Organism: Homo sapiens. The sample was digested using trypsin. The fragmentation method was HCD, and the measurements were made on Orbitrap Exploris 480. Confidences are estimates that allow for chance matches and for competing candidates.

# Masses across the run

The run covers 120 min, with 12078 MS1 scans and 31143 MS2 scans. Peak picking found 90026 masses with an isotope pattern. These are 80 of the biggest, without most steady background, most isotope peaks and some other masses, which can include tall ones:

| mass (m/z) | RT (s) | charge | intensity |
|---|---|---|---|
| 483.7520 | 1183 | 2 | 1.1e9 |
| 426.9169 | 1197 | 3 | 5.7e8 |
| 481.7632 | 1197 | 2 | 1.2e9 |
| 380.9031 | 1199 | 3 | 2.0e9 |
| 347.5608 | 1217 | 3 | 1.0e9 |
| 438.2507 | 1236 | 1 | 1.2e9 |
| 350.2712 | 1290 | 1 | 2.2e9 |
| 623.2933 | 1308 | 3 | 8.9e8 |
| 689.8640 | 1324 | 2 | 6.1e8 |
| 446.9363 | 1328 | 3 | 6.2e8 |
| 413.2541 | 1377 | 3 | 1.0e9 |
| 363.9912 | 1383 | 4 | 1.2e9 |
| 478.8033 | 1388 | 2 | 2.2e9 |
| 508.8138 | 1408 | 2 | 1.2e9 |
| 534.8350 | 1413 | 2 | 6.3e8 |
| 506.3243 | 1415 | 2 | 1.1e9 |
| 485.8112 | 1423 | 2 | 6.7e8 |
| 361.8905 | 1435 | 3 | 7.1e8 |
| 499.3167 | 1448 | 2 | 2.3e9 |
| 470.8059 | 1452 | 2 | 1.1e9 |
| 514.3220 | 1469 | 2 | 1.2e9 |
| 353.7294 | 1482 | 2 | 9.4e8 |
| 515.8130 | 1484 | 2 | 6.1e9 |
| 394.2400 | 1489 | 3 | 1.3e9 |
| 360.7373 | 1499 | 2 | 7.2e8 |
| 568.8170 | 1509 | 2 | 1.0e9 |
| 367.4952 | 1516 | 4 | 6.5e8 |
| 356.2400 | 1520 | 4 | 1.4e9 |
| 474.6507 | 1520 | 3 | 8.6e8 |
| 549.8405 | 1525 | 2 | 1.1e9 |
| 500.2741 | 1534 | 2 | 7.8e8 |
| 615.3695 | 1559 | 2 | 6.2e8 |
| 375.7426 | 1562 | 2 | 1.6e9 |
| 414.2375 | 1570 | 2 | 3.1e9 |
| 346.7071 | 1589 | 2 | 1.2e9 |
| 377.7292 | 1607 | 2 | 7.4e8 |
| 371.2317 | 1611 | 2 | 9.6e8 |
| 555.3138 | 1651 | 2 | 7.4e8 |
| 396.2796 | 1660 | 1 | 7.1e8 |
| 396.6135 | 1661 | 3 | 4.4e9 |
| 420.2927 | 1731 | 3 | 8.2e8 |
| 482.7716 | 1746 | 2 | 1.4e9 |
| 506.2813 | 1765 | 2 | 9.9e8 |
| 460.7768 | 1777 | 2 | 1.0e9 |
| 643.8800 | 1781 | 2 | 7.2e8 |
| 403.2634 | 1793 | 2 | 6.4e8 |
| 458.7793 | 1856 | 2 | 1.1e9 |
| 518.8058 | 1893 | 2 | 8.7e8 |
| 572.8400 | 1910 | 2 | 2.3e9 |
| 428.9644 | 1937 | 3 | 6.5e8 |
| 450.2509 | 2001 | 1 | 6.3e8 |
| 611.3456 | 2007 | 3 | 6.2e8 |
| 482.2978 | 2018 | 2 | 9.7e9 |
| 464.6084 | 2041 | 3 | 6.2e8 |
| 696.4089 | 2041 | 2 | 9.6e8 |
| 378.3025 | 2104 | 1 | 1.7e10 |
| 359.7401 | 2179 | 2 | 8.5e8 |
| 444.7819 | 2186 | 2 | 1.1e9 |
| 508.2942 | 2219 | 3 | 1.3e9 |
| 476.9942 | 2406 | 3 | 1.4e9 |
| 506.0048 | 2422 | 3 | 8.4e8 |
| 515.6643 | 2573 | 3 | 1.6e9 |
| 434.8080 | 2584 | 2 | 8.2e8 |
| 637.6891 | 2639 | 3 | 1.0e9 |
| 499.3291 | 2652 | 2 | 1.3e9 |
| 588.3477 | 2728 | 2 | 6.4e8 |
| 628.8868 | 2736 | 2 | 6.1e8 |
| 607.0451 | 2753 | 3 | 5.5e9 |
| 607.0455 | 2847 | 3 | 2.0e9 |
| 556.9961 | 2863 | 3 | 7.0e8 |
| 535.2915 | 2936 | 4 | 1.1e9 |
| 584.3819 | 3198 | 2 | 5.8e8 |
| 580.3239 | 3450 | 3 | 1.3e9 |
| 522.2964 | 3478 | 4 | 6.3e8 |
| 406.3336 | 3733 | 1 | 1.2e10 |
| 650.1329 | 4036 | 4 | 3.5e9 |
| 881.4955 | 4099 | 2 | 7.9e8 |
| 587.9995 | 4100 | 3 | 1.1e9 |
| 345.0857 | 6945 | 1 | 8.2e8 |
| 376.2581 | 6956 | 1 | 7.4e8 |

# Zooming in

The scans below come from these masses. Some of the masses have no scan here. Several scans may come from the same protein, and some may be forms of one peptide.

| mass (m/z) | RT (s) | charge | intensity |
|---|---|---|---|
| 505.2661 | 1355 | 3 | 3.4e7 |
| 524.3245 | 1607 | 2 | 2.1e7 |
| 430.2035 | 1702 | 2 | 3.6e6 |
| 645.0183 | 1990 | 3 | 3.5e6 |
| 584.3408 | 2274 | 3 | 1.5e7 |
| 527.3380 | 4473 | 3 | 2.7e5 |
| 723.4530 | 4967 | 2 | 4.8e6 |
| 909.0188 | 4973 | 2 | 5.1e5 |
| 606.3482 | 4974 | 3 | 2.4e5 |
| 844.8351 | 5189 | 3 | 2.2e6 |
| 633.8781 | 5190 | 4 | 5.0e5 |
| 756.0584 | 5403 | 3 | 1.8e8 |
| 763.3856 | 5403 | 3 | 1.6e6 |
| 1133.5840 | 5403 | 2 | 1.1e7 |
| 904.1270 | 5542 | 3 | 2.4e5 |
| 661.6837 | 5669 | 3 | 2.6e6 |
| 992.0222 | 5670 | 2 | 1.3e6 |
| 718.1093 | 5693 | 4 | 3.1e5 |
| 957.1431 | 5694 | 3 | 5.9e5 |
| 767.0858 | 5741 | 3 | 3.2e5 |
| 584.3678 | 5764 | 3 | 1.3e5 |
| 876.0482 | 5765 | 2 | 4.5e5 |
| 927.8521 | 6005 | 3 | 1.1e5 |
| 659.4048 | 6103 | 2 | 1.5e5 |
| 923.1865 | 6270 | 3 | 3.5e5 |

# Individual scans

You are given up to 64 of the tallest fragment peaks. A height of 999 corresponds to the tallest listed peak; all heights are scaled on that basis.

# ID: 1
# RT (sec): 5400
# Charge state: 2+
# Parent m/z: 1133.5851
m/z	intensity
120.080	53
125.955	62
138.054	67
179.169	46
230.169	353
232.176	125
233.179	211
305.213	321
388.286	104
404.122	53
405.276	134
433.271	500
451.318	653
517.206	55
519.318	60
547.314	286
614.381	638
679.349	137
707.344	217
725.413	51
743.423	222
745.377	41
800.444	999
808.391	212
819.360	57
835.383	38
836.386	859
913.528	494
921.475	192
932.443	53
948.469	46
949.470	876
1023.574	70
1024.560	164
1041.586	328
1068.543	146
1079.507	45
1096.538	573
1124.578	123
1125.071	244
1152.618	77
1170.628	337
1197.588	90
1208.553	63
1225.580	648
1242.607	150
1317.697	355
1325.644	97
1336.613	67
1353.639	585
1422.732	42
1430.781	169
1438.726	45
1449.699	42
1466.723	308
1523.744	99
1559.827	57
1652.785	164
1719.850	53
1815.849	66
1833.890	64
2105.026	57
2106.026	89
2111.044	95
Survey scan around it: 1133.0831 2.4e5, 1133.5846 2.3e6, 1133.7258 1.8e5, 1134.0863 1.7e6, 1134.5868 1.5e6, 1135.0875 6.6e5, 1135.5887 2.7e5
Likeliest peptide: [TMTpro]-QNC[Carbamidomethyl]ELFEQLGEYK[TMTpro], probability 0.99
From: Albumin (ALB, P02768)
Annotation: 451.32 = y1, 614.38 = y2, 743.42 = y3, 800.44 = y4, 913.53 = y5, 1041.59 = y6, 1170.63 = y7, 1317.70 = y8, 1430.78 = y9, 1559.83 = y10, 1719.85 = y11, 1833.89 = y12, 433.27 = b1, 547.31 = b2, 707.34 = b3, 836.39 = b4, 949.47 = b5, 1096.54 = b6, 1225.58 = b7, 1353.64 = b8, 1466.72 = b9, 1523.74 = b10, 1652.79 = b11, 1815.85 = b12, 725.41 = y3-H2O, 1023.57 = y6-H2O, 1024.56 = y6-NH3, 1152.62 = y7-H2O, 819.36 = b4-NH3, 932.44 = b5-NH3, 1079.51 = b6-NH3, 1208.55 = b7-NH3, 1336.61 = b8-NH3, 1449.70 = b9-NH3, 405.28 = a1, 519.32 = a2, 679.35 = a3, 808.39 = a4, 921.48 = a5, 1068.54 = a6, 1197.59 = a7, 1325.64 = a8, 1438.73 = a9, 1124.58 = precursor-H2O^2, 1125.07 = precursor-NH3^2, 404.12 = NC[Carbamidomethyl]E internal, 517.21 = NC[Carbamidomethyl]EL internal, 120.08 = imm F, 305.21 = whole tag

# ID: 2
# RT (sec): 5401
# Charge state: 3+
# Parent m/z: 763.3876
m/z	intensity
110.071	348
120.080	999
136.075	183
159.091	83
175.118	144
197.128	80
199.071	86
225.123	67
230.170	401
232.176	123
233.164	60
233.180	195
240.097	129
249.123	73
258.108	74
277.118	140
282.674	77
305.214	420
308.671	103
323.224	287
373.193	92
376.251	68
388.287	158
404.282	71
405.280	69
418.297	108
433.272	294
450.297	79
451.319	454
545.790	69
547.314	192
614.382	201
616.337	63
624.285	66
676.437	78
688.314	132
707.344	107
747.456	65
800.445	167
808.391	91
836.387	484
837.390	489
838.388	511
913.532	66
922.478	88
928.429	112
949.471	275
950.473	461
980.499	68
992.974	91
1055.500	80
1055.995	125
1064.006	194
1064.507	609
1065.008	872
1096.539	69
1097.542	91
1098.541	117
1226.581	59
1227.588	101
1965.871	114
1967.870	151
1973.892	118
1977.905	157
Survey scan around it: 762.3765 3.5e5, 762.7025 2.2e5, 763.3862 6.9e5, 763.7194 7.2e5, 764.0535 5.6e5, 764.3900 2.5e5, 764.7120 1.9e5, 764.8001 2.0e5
Relative to scan 1, the neutral mass is about 21.99 Da heavier. Recurring here: scan 1's b3, b4, b5, b6, y1, y2, y4 and y5.
Likeliest peptide: [TMTpro]-QNC[Carbamidomethyl]ELFEQLGEYK[TMTpro], carrying a sodium ion in place of a proton (+21.982 Da) at an undetermined site, probability 0.90
From: Albumin (ALB, P02768)
Annotation: 451.32 = y1, 614.38 = y2, 800.45 = y4, 913.53 = y5, 433.27 = b1, 547.31 = b2, 707.34 = b3, 836.39 = b4, 949.47 = b5, 1096.54 = b6, 405.28 = a1, 808.39 = a4, 120.08 = imm F, 136.08 = imm Y, 305.21 = whole tag, 837.39 = b4 iso1, 838.39 = b4 iso2, 1097.54 = b6 iso1, 1098.54 = b6 iso2

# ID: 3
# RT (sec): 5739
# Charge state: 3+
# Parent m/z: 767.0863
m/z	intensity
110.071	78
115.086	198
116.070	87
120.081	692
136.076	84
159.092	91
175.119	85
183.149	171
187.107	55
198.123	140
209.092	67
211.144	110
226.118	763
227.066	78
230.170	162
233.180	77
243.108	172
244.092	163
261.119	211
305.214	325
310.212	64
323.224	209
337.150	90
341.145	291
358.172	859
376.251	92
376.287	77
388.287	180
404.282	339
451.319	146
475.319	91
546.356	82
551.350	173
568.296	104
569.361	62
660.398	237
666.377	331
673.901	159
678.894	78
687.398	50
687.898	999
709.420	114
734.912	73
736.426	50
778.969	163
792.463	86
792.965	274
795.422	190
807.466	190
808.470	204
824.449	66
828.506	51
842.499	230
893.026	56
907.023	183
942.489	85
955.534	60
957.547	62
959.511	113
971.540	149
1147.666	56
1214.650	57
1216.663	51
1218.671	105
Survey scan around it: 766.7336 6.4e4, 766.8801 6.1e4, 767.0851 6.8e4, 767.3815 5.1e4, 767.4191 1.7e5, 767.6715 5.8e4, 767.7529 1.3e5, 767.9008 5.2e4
Likeliest peptide: [TMTpro]-VFDEFK[TMTpro]PLVEEPQN, probability 0.99
From: Albumin (ALB, P02768)
Annotation: 261.12 = y2, 358.17 = y3, 404.28 = b1, 551.35 = b2, 666.38 = b3, 795.42 = b4, 942.49 = b5, 687.90 = b6^2, 736.43 = b7^2, 792.97 = b8^2, 842.50 = b9^2, 907.02 = b10^2, 971.54 = b11^2, 243.11 = y2-H2O, 244.09 = y2-NH3, 341.15 = y3-NH3, 678.89 = b6-H2O^2, 376.29 = a1, 183.15 = PL-CO internal, 198.12 = PQ-CO internal, 211.14 = PL internal, 226.12 = PQ internal, 310.21 = PLV internal, 568.30 = PLVEE internal, 709.42 = EFK[TMTpro] internal, 824.45 = DEFK[TMTpro] internal, 120.08 = imm F, 305.21 = whole tag

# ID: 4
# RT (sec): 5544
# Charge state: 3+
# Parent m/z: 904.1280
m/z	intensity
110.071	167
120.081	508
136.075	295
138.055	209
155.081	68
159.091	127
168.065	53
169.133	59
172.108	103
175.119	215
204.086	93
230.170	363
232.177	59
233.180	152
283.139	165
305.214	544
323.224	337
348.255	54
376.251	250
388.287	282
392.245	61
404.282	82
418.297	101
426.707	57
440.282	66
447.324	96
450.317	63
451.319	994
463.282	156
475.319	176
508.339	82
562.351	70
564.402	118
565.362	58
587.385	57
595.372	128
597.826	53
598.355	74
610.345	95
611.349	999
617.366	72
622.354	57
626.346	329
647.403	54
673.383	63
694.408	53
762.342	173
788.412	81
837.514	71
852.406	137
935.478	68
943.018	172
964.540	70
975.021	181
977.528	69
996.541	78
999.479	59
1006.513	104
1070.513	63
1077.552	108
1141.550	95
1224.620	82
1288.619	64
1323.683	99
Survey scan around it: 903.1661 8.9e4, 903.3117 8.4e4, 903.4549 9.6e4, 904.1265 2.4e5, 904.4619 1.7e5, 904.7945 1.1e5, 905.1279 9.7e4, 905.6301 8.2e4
Likeliest peptide: [TMTpro]-AVM[Oxidation]DDFAAFVEK[TMTpro]C[Trioxidation]C[Carbamidomethyl]K[TMTpro], probability 0.90
From: Albumin (ALB, P02768)
Annotation: 451.32 = y1, 611.35 = y2, 762.34 = y3, 597.83 = y4^2, 1323.68 = y5, 376.25 = b1, 475.32 = b2, 622.35 = b3, 852.41 = b5, 999.48 = b6, 1070.51 = b7, 1141.55 = b8, 1288.62 = b9, 975.02 = b12^2, 673.38 = b4-CH4SO, 788.41 = b5-CH4SO, 935.48 = b6-CH4SO, 1006.51 = b7-CH4SO, 1077.55 = b8-CH4SO, 1224.62 = b9-CH4SO, 348.26 = a1, 447.32 = a2, 562.35 = EK[TMTpro] internal, 120.08 = imm F, 305.21 = whole tag

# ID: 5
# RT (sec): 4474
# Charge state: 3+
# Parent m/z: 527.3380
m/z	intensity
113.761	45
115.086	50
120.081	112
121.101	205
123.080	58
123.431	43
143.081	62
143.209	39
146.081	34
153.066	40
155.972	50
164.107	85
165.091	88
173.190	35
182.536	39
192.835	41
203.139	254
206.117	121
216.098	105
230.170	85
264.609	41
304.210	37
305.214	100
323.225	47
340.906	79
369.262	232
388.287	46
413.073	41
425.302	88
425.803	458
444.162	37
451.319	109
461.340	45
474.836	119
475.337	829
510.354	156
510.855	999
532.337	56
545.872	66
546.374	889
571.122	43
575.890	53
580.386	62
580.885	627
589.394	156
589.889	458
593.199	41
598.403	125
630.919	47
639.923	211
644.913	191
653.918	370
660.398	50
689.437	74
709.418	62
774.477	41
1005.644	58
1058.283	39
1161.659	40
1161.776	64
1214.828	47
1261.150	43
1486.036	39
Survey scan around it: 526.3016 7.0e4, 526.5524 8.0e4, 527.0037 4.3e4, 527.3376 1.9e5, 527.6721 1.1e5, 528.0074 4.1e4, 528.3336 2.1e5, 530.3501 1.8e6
Likeliest peptide: [TMTpro]-K[TMTpro]LVAASQAAL, probability 0.99
From: Albumin (ALB, P02768)
Annotation: 203.14 = y2, 369.26 = b1^2, 425.80 = b2^2, 475.34 = b3^2, 510.86 = b4^2, 546.37 = b5^2, 589.89 = b6^2, 653.92 = b7^2, 689.44 = b8^2, 580.89 = b6-H2O^2, 644.91 = b7-H2O^2, 115.09 = AA-CO internal, 143.08 = AA internal, 216.10 = SQ internal, 305.21 = whole tag

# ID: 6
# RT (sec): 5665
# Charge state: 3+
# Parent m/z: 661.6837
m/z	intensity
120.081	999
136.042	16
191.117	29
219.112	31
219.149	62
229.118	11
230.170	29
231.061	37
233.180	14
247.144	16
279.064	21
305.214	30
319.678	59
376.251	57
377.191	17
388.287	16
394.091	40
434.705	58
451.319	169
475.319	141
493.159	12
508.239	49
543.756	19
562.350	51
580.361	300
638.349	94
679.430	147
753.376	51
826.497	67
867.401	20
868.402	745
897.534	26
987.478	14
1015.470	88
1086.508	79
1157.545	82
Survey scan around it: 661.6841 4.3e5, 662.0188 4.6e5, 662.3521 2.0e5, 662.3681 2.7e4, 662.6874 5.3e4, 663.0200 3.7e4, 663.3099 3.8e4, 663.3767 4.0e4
Compared with scan 4, this peptide measures about 727.33 Da lighter. Shared peaks include that scan's b1, b2 and y1.
Likeliest peptide: [TMTpro]-AVM[Dioxidation]DDFAAFVEK[TMTpro], probability 0.90
From: Albumin (ALB, P02768)
Annotation: 451.32 = y1, 580.36 = y2, 679.43 = y3, 826.50 = y4, 897.53 = y5, 376.25 = b1, 475.32 = b2, 638.35 = b3, 753.38 = b4, 868.40 = b5, 1015.47 = b6, 1086.51 = b7, 1157.55 = b8, 562.35 = y2-H2O, 987.48 = a6, 191.12 = FA-CO internal, 219.11 = FA internal, 219.15 = FV-CO internal, 229.12 = VE internal, 231.06 = DD internal, 247.14 = FV internal, 279.06 = M[Dioxidation]D internal, 394.09 = M[Dioxidation]DD internal, 493.16 = VM[Dioxidation]DD internal, 120.08 = imm F, 305.21 = whole tag

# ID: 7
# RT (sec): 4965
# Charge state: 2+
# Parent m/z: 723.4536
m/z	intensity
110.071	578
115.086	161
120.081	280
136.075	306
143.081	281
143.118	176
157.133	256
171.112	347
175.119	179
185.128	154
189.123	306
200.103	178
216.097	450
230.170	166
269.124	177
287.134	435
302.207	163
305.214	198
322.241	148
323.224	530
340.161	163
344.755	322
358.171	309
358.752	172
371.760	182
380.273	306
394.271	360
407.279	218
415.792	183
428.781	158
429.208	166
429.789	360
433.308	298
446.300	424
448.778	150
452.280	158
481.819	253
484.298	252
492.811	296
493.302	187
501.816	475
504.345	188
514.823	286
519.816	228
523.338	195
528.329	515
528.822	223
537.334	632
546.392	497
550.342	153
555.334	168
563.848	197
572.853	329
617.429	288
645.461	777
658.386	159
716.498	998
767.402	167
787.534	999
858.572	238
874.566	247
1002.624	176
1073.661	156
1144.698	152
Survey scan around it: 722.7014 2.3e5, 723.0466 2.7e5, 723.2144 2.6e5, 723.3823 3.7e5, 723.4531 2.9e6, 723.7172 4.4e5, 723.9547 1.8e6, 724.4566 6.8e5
Likeliest peptide: K[TMTpro]LVAASQAALGL, probability 0.98
From: Albumin (ALB, P02768)
Annotation: 189.12 = y2, 302.21 = y3, 546.39 = b2, 645.46 = b3, 716.50 = b4, 787.53 = b5, 874.57 = b6, 1002.62 = b7, 501.82 = b7^2, 1073.66 = b8, 537.33 = b8^2, 1144.70 = b9, 572.85 = b9^2, 171.11 = y2-H2O, 428.78 = b6-H2O^2, 492.81 = b7-H2O^2, 493.30 = b7-NH3^2, 528.33 = b8-H2O^2, 528.82 = b8-NH3^2, 563.85 = b9-H2O^2, 269.12 = ASQ-H2O internal, 287.13 = ASQ internal, 358.17 = AASQ internal, 305.21 = whole tag

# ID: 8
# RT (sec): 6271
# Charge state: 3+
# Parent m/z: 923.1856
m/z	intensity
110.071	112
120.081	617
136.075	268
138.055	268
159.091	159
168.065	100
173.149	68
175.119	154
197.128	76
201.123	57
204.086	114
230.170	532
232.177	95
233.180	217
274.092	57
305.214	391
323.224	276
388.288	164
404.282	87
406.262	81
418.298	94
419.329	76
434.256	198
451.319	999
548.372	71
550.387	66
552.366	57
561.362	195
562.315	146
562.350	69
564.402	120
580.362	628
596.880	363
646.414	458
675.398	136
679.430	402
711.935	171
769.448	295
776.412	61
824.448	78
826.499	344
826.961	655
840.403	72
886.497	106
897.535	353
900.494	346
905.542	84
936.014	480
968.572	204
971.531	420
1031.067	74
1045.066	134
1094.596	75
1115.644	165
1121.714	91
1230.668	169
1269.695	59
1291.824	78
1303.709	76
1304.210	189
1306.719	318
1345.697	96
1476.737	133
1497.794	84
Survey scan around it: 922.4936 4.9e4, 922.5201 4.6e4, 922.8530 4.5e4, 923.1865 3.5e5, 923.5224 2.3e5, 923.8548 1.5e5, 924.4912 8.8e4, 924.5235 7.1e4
Likeliest peptide: unknown

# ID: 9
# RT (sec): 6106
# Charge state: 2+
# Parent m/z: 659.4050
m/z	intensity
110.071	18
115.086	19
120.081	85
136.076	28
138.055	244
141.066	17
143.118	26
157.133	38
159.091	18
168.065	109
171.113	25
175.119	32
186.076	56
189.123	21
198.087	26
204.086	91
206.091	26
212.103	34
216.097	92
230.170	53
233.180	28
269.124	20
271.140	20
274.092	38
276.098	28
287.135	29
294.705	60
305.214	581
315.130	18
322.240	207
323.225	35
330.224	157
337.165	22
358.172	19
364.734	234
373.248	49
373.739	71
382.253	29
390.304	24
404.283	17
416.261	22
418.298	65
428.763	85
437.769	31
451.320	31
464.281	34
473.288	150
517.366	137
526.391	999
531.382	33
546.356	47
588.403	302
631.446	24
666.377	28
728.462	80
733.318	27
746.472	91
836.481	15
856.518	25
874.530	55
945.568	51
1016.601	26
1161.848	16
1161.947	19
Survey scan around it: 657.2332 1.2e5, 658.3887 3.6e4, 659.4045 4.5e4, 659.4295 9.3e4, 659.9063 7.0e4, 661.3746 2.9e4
Against scan 7, this peptide measures about 128.10 Da lighter. The peaks in common include that scan's y2. Shifted by that mass: scan 7's b2 to 418.30 (b1 here), b3 to 517.37 (b2 here), b4 to 588.40 (b3 here), b6 to 746.47 (b5 here), b7 to 874.53 (b6 here).
Likeliest peptide: [TMTpro]-LVAASQAALGL, probability 0.99
From: Albumin (ALB, P02768)
Annotation: 189.12 = y2, 373.25 = y4, 418.30 = b1, 517.37 = b2, 588.40 = b3, 746.47 = b5, 874.53 = b6, 945.57 = b7, 1016.60 = b8, 171.11 = y2-H2O, 728.46 = b5-H2O, 856.52 = b6-H2O, 390.30 = a1, 305.21 = whole tag

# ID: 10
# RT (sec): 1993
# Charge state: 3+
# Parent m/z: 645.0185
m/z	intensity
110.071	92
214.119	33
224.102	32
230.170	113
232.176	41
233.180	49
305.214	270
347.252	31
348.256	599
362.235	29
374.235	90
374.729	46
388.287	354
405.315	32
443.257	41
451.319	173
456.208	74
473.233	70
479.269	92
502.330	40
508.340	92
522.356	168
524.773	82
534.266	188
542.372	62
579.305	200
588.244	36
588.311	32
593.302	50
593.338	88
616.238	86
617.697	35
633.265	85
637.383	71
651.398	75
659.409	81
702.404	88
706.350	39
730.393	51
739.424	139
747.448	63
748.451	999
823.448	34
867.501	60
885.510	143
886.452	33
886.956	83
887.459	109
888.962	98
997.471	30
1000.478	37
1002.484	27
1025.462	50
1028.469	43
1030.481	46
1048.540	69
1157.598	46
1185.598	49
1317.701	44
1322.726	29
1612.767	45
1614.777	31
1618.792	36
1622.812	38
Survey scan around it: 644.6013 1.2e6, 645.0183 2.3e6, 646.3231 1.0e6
Likeliest peptide: [TMTpro]-C[Trioxidation]C[Carbamidomethyl]K[TMTpro]HPEAK[TMTpro], probability 0.90
From: Albumin (ALB, P02768)
Annotation: 451.32 = y1, 522.36 = y2, 651.40 = y3, 748.45 = y4, 374.73 = y4^2, 885.51 = y5, 443.26 = y5^2, 659.41 = y6^2, 739.42 = y7^2, 456.21 = b1, 616.24 = b2, 1048.54 = b3, 524.77 = b3^2, 1185.60 = b4, 593.30 = b4^2, 706.35 = b6^2, 867.50 = y5-H2O, 588.24 = a2, 1157.60 = a4, 730.39 = C[Carbamidomethyl]K[TMTpro]H internal, 110.07 = imm H, 305.21 = whole tag

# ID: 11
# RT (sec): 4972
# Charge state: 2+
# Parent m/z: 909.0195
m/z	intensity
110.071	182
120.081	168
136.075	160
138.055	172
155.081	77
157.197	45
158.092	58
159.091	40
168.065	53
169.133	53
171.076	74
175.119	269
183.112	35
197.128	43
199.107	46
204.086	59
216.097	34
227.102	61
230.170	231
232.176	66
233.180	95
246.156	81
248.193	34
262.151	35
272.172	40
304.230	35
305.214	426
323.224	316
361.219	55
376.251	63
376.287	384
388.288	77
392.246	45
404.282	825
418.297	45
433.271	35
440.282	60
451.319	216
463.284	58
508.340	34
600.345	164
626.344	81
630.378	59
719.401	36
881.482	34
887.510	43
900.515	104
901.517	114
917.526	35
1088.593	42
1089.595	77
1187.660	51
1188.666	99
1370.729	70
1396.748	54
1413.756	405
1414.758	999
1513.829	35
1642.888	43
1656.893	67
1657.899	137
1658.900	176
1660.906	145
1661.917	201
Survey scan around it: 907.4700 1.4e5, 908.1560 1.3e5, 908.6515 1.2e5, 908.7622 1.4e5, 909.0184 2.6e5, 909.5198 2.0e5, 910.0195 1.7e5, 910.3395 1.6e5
Likeliest peptide: [TMTpro]-VPQ[Deamidated]VSTPTLVEVSR, probability 0.95
From: Albumin (ALB, P02768)
Annotation: 175.12 = y1, 262.15 = y2, 361.22 = y3, 900.52 = y8, 1088.59 = y10, 1187.66 = y11, 1413.76 = y13, 404.28 = b1, 630.38 = b3, 917.53 = b6, 158.09 = y1-NH3, 376.29 = a1, 305.21 = whole tag, 901.52 = y8 iso1

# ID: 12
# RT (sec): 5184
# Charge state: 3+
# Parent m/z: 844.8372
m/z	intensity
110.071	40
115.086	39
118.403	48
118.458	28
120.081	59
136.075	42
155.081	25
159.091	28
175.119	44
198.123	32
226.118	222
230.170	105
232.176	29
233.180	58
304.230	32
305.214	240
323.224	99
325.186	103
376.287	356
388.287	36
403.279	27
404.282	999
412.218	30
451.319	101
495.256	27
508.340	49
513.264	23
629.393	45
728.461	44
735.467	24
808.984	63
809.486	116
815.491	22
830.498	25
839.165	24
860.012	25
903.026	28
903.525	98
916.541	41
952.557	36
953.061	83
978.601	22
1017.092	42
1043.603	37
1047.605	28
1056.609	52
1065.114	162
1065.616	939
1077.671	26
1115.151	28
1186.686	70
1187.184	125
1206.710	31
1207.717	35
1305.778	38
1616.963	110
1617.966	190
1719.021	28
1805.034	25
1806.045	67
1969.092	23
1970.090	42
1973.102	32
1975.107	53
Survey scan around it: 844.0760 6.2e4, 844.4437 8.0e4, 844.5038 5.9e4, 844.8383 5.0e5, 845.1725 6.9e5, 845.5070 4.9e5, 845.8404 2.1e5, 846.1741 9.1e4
Likeliest peptide: [TMTpro]-VPQVSTPTLVEVSRNLGK[TMTpro], probability 0.99
From: Albumin (ALB, P02768)
Annotation: 451.32 = y1, 508.34 = y2, 735.47 = y4, 978.60 = y6, 1077.67 = y7, 1206.71 = y8, 1305.78 = y9, 1616.96 = y12, 808.98 = y12^2, 1805.03 = y14, 903.03 = y14^2, 952.56 = y15^2, 1065.11 = y17^2, 404.28 = b1, 629.39 = b3, 728.46 = b4, 815.49 = b5, 916.54 = b6, 1056.61 = y17-NH3^2, 376.29 = a1, 839.17 = precursor-NH3^3, 325.19 = PQV internal, 412.22 = PQVS internal, 513.26 = PQVST internal, 305.21 = whole tag, 809.49 = y12^2 iso1, 1207.72 = y8 iso1, 1617.97 = y12 iso1

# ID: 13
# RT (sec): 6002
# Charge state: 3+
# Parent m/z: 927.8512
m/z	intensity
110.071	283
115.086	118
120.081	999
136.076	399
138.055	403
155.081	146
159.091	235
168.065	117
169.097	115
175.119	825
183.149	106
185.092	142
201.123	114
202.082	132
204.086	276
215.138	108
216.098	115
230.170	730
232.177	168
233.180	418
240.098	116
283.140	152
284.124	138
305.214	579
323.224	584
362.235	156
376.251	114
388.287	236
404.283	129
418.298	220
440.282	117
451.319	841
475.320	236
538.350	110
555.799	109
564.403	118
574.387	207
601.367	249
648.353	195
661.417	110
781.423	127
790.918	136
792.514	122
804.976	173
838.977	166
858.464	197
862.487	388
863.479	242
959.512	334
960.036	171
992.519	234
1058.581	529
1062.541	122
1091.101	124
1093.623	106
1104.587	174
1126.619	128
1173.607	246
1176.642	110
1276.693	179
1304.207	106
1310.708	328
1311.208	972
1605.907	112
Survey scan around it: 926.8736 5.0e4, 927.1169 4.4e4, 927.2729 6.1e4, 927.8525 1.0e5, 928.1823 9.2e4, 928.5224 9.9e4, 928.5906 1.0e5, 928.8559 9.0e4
Likeliest peptide: [TMTpro]-GLVSSDELAK[TMTpro]DVTGAEALLER, probability 0.99
From: Spectrin alpha chain, non-erythrocytic 1 (SPTAN1, Q13813)
Annotation: 175.12 = y1, 601.37 = y5, 858.46 = y8, 959.51 = y9, 1058.58 = y10, 1173.61 = y11, 1605.91 = y12, 838.98 = y13^2, 960.04 = y15^2, 1104.59 = y18^2, 362.24 = b1, 475.32 = b2, 574.39 = b3, 661.42 = b4, 863.48 = b6, 992.52 = b7, 1176.64 = b9, 804.98 = b10^2, 862.49 = b11^2, 1091.10 = b16^2, 1126.62 = b17^2, 1304.21 = b20^2, 305.21 = whole tag

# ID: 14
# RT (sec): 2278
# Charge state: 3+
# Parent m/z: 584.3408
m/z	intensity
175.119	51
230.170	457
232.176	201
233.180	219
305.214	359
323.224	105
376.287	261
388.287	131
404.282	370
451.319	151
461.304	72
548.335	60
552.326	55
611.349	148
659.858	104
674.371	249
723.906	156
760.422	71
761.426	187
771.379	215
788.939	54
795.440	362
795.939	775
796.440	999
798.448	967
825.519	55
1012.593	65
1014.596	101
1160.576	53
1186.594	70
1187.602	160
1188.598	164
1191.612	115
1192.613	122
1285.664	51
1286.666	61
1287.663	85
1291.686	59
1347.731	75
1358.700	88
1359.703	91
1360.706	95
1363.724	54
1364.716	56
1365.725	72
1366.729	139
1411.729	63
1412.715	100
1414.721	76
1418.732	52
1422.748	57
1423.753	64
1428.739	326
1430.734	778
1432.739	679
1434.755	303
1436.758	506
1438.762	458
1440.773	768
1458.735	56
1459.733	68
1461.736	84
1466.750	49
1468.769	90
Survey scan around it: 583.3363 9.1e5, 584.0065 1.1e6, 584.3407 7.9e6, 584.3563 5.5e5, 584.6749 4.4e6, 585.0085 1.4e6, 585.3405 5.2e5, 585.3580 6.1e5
Likeliest peptide: [TMTpro]-VGSK[TMTpro]C[Carbamidomethyl]C[Carbamidomethyl]K[TMTpro], probability 0.90
From: Albumin (ALB, P02768)
Annotation: 451.32 = y1, 611.35 = y2, 771.38 = y3, 1347.73 = y6, 674.37 = y6^2, 404.28 = b1, 461.30 = b2, 548.34 = b3, 376.29 = a1, 305.21 = whole tag

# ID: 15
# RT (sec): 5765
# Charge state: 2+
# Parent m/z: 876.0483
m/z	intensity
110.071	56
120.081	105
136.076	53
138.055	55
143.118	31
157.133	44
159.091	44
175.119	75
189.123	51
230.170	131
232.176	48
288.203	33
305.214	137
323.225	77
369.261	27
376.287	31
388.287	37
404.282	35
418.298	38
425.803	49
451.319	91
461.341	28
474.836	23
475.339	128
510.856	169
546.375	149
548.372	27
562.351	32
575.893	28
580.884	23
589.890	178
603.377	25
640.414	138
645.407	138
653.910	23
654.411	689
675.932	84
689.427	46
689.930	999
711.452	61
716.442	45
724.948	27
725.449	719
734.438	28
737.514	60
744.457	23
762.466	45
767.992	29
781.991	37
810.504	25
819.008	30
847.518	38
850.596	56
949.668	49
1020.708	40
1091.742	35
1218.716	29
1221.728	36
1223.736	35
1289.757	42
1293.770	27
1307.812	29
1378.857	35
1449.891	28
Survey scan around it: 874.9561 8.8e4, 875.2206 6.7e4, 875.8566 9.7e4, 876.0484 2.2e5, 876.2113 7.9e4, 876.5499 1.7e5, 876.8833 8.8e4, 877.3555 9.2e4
Compared with scan 7, the neutral mass is about 305.19 Da heavier. Recurring here: that scan's y2. Shifted by that mass, divided by the ion's charge: scan 7's b7 to 1307.81, b7^2 to 654.41, b8 to 1378.86, b8^2 to 689.93, b9 to 1449.89.
Likeliest peptide: [TMTpro]-K[TMTpro]LVAASQ[Deamidated]AALGL, probability 0.99
From: Albumin (ALB, P02768)
Annotation: 189.12 = y2, 737.51 = b1, 850.60 = b2, 949.67 = b3, 1020.71 = b4, 1091.74 = b5, 589.89 = b6^2, 1307.81 = b7, 654.41 = b7^2, 1378.86 = b8, 689.93 = b8^2, 1449.89 = b9, 725.45 = b9^2, 781.99 = b10^2, 810.50 = b11^2, 580.88 = b6-H2O^2, 645.41 = b7-H2O^2, 716.44 = b9-H2O^2, 305.21 = whole tag

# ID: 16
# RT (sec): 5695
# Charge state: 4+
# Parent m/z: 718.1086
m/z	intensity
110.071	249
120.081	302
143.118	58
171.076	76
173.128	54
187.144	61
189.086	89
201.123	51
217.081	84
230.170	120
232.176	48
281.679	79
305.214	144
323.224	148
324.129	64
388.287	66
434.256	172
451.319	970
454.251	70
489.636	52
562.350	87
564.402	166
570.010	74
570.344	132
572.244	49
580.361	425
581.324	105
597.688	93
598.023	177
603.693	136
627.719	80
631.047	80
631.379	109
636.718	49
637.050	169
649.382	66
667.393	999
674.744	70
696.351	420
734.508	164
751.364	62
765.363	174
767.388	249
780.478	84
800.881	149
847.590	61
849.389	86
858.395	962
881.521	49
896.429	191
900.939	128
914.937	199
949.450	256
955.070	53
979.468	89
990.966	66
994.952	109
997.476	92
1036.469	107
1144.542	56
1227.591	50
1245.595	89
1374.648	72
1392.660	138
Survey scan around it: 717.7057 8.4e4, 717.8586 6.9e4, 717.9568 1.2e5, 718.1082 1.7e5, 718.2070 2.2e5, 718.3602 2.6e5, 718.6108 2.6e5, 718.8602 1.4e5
Likeliest peptide: [TMTpro]-EFN[Deamidated]AETFTFHADIC[Carbamidomethyl]TLSEK[TMTpro], probability 0.99
From: Albumin (ALB, P02768)
Annotation: 451.32 = y1, 580.36 = y2, 667.39 = y3, 780.48 = y4, 881.52 = y5, 434.26 = b1, 581.32 = b2, 696.35 = b3, 767.39 = b4, 896.43 = b5, 997.48 = b6, 1144.54 = b7, 1245.60 = b8, 1392.66 = b9, 765.36 = b10^2, 800.88 = b11^2, 858.40 = b12^2, 914.94 = b13^2, 994.95 = b14^2, 562.35 = y2-H2O, 281.68 = y2-H2O^2, 649.38 = y3-H2O, 979.47 = b6-H2O, 1227.59 = b8-H2O, 1374.65 = b9-H2O, 849.39 = b12-H2O^2, 1036.47 = b15-H2O^2, 173.13 = LS-CO internal, 189.09 = SE-CO internal, 201.12 = LS internal, 217.08 = SE internal, 324.13 = HAD internal, 110.07 = imm H, 120.08 = imm F, 305.21 = whole tag

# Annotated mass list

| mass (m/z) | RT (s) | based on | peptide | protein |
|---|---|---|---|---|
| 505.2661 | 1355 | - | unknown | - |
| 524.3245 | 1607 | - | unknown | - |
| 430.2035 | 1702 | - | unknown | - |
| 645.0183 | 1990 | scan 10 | [TMTpro]-C[Trioxidation]C[Carbamidomethyl]K[TMTpro]HPEAK[TMTpro] | ALB |
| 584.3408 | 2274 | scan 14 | [TMTpro]-VGSK[TMTpro]C[Carbamidomethyl]C[Carbamidomethyl]K[TMTpro] | ALB |
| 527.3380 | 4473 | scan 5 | [TMTpro]-K[TMTpro]LVAASQAAL | ALB |
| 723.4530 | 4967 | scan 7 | K[TMTpro]LVAASQAALGL | ALB |
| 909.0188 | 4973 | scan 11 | [TMTpro]-VPQ[Deamidated]VSTPTLVEVSR | ALB |
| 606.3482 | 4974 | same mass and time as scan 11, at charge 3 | [TMTpro]-VPQ[Deamidated]VSTPTLVEVSR | ALB |
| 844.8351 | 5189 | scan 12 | [TMTpro]-VPQVSTPTLVEVSRNLGK[TMTpro] | ALB |
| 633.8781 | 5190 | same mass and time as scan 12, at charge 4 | [TMTpro]-VPQVSTPTLVEVSRNLGK[TMTpro] | ALB |
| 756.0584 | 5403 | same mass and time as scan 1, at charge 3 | [TMTpro]-QNC[Carbamidomethyl]ELFEQLGEYK[TMTpro] | ALB |
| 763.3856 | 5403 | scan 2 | [TMTpro]-QNC[Carbamidomethyl]ELFEQLGEYK[TMTpro] with a sodium ion in place of a proton (+21.982 Da) (unlocalised) | ALB |
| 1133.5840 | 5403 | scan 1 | [TMTpro]-QNC[Carbamidomethyl]ELFEQLGEYK[TMTpro] | ALB |
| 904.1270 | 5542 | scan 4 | [TMTpro]-AVM[Oxidation]DDFAAFVEK[TMTpro]C[Trioxidation]C[Carbamidomethyl]K[TMTpro] | ALB |
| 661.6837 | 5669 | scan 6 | [TMTpro]-AVM[Dioxidation]DDFAAFVEK[TMTpro] | ALB |
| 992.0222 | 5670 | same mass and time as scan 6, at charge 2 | [TMTpro]-AVM[Dioxidation]DDFAAFVEK[TMTpro] | ALB |
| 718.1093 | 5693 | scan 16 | [TMTpro]-EFN[Deamidated]AETFTFHADIC[Carbamidomethyl]TLSEK[TMTpro] | ALB |
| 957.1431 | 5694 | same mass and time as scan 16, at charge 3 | [TMTpro]-EFN[Deamidated]AETFTFHADIC[Carbamidomethyl]TLSEK[TMTpro] | ALB |
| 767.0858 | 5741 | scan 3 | [TMTpro]-VFDEFK[TMTpro]PLVEEPQN | ALB |
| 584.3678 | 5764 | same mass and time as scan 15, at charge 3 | [TMTpro]-K[TMTpro]LVAASQ[Deamidated]AALGL | ALB |
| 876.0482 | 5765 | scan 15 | [TMTpro]-K[TMTpro]LVAASQ[Deamidated]AALGL | ALB |
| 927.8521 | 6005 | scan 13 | [TMTpro]-GLVSSDELAK[TMTpro]DVTGAEALLER | SPTAN1 |
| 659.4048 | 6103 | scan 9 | [TMTpro]-LVAASQAALGL | ALB |
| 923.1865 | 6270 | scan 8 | unknown | - |

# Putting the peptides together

- Scans 1, 2, 3, 4, 5, 6, 7, 9, 10, 11, 12, 14, 15 and 16: 12 peptides of Albumin (ALB, P02768). These scans cover residues 397-410, 414-426, 439-468, 525-543, 570-584 and 598-609 of its 609 residues.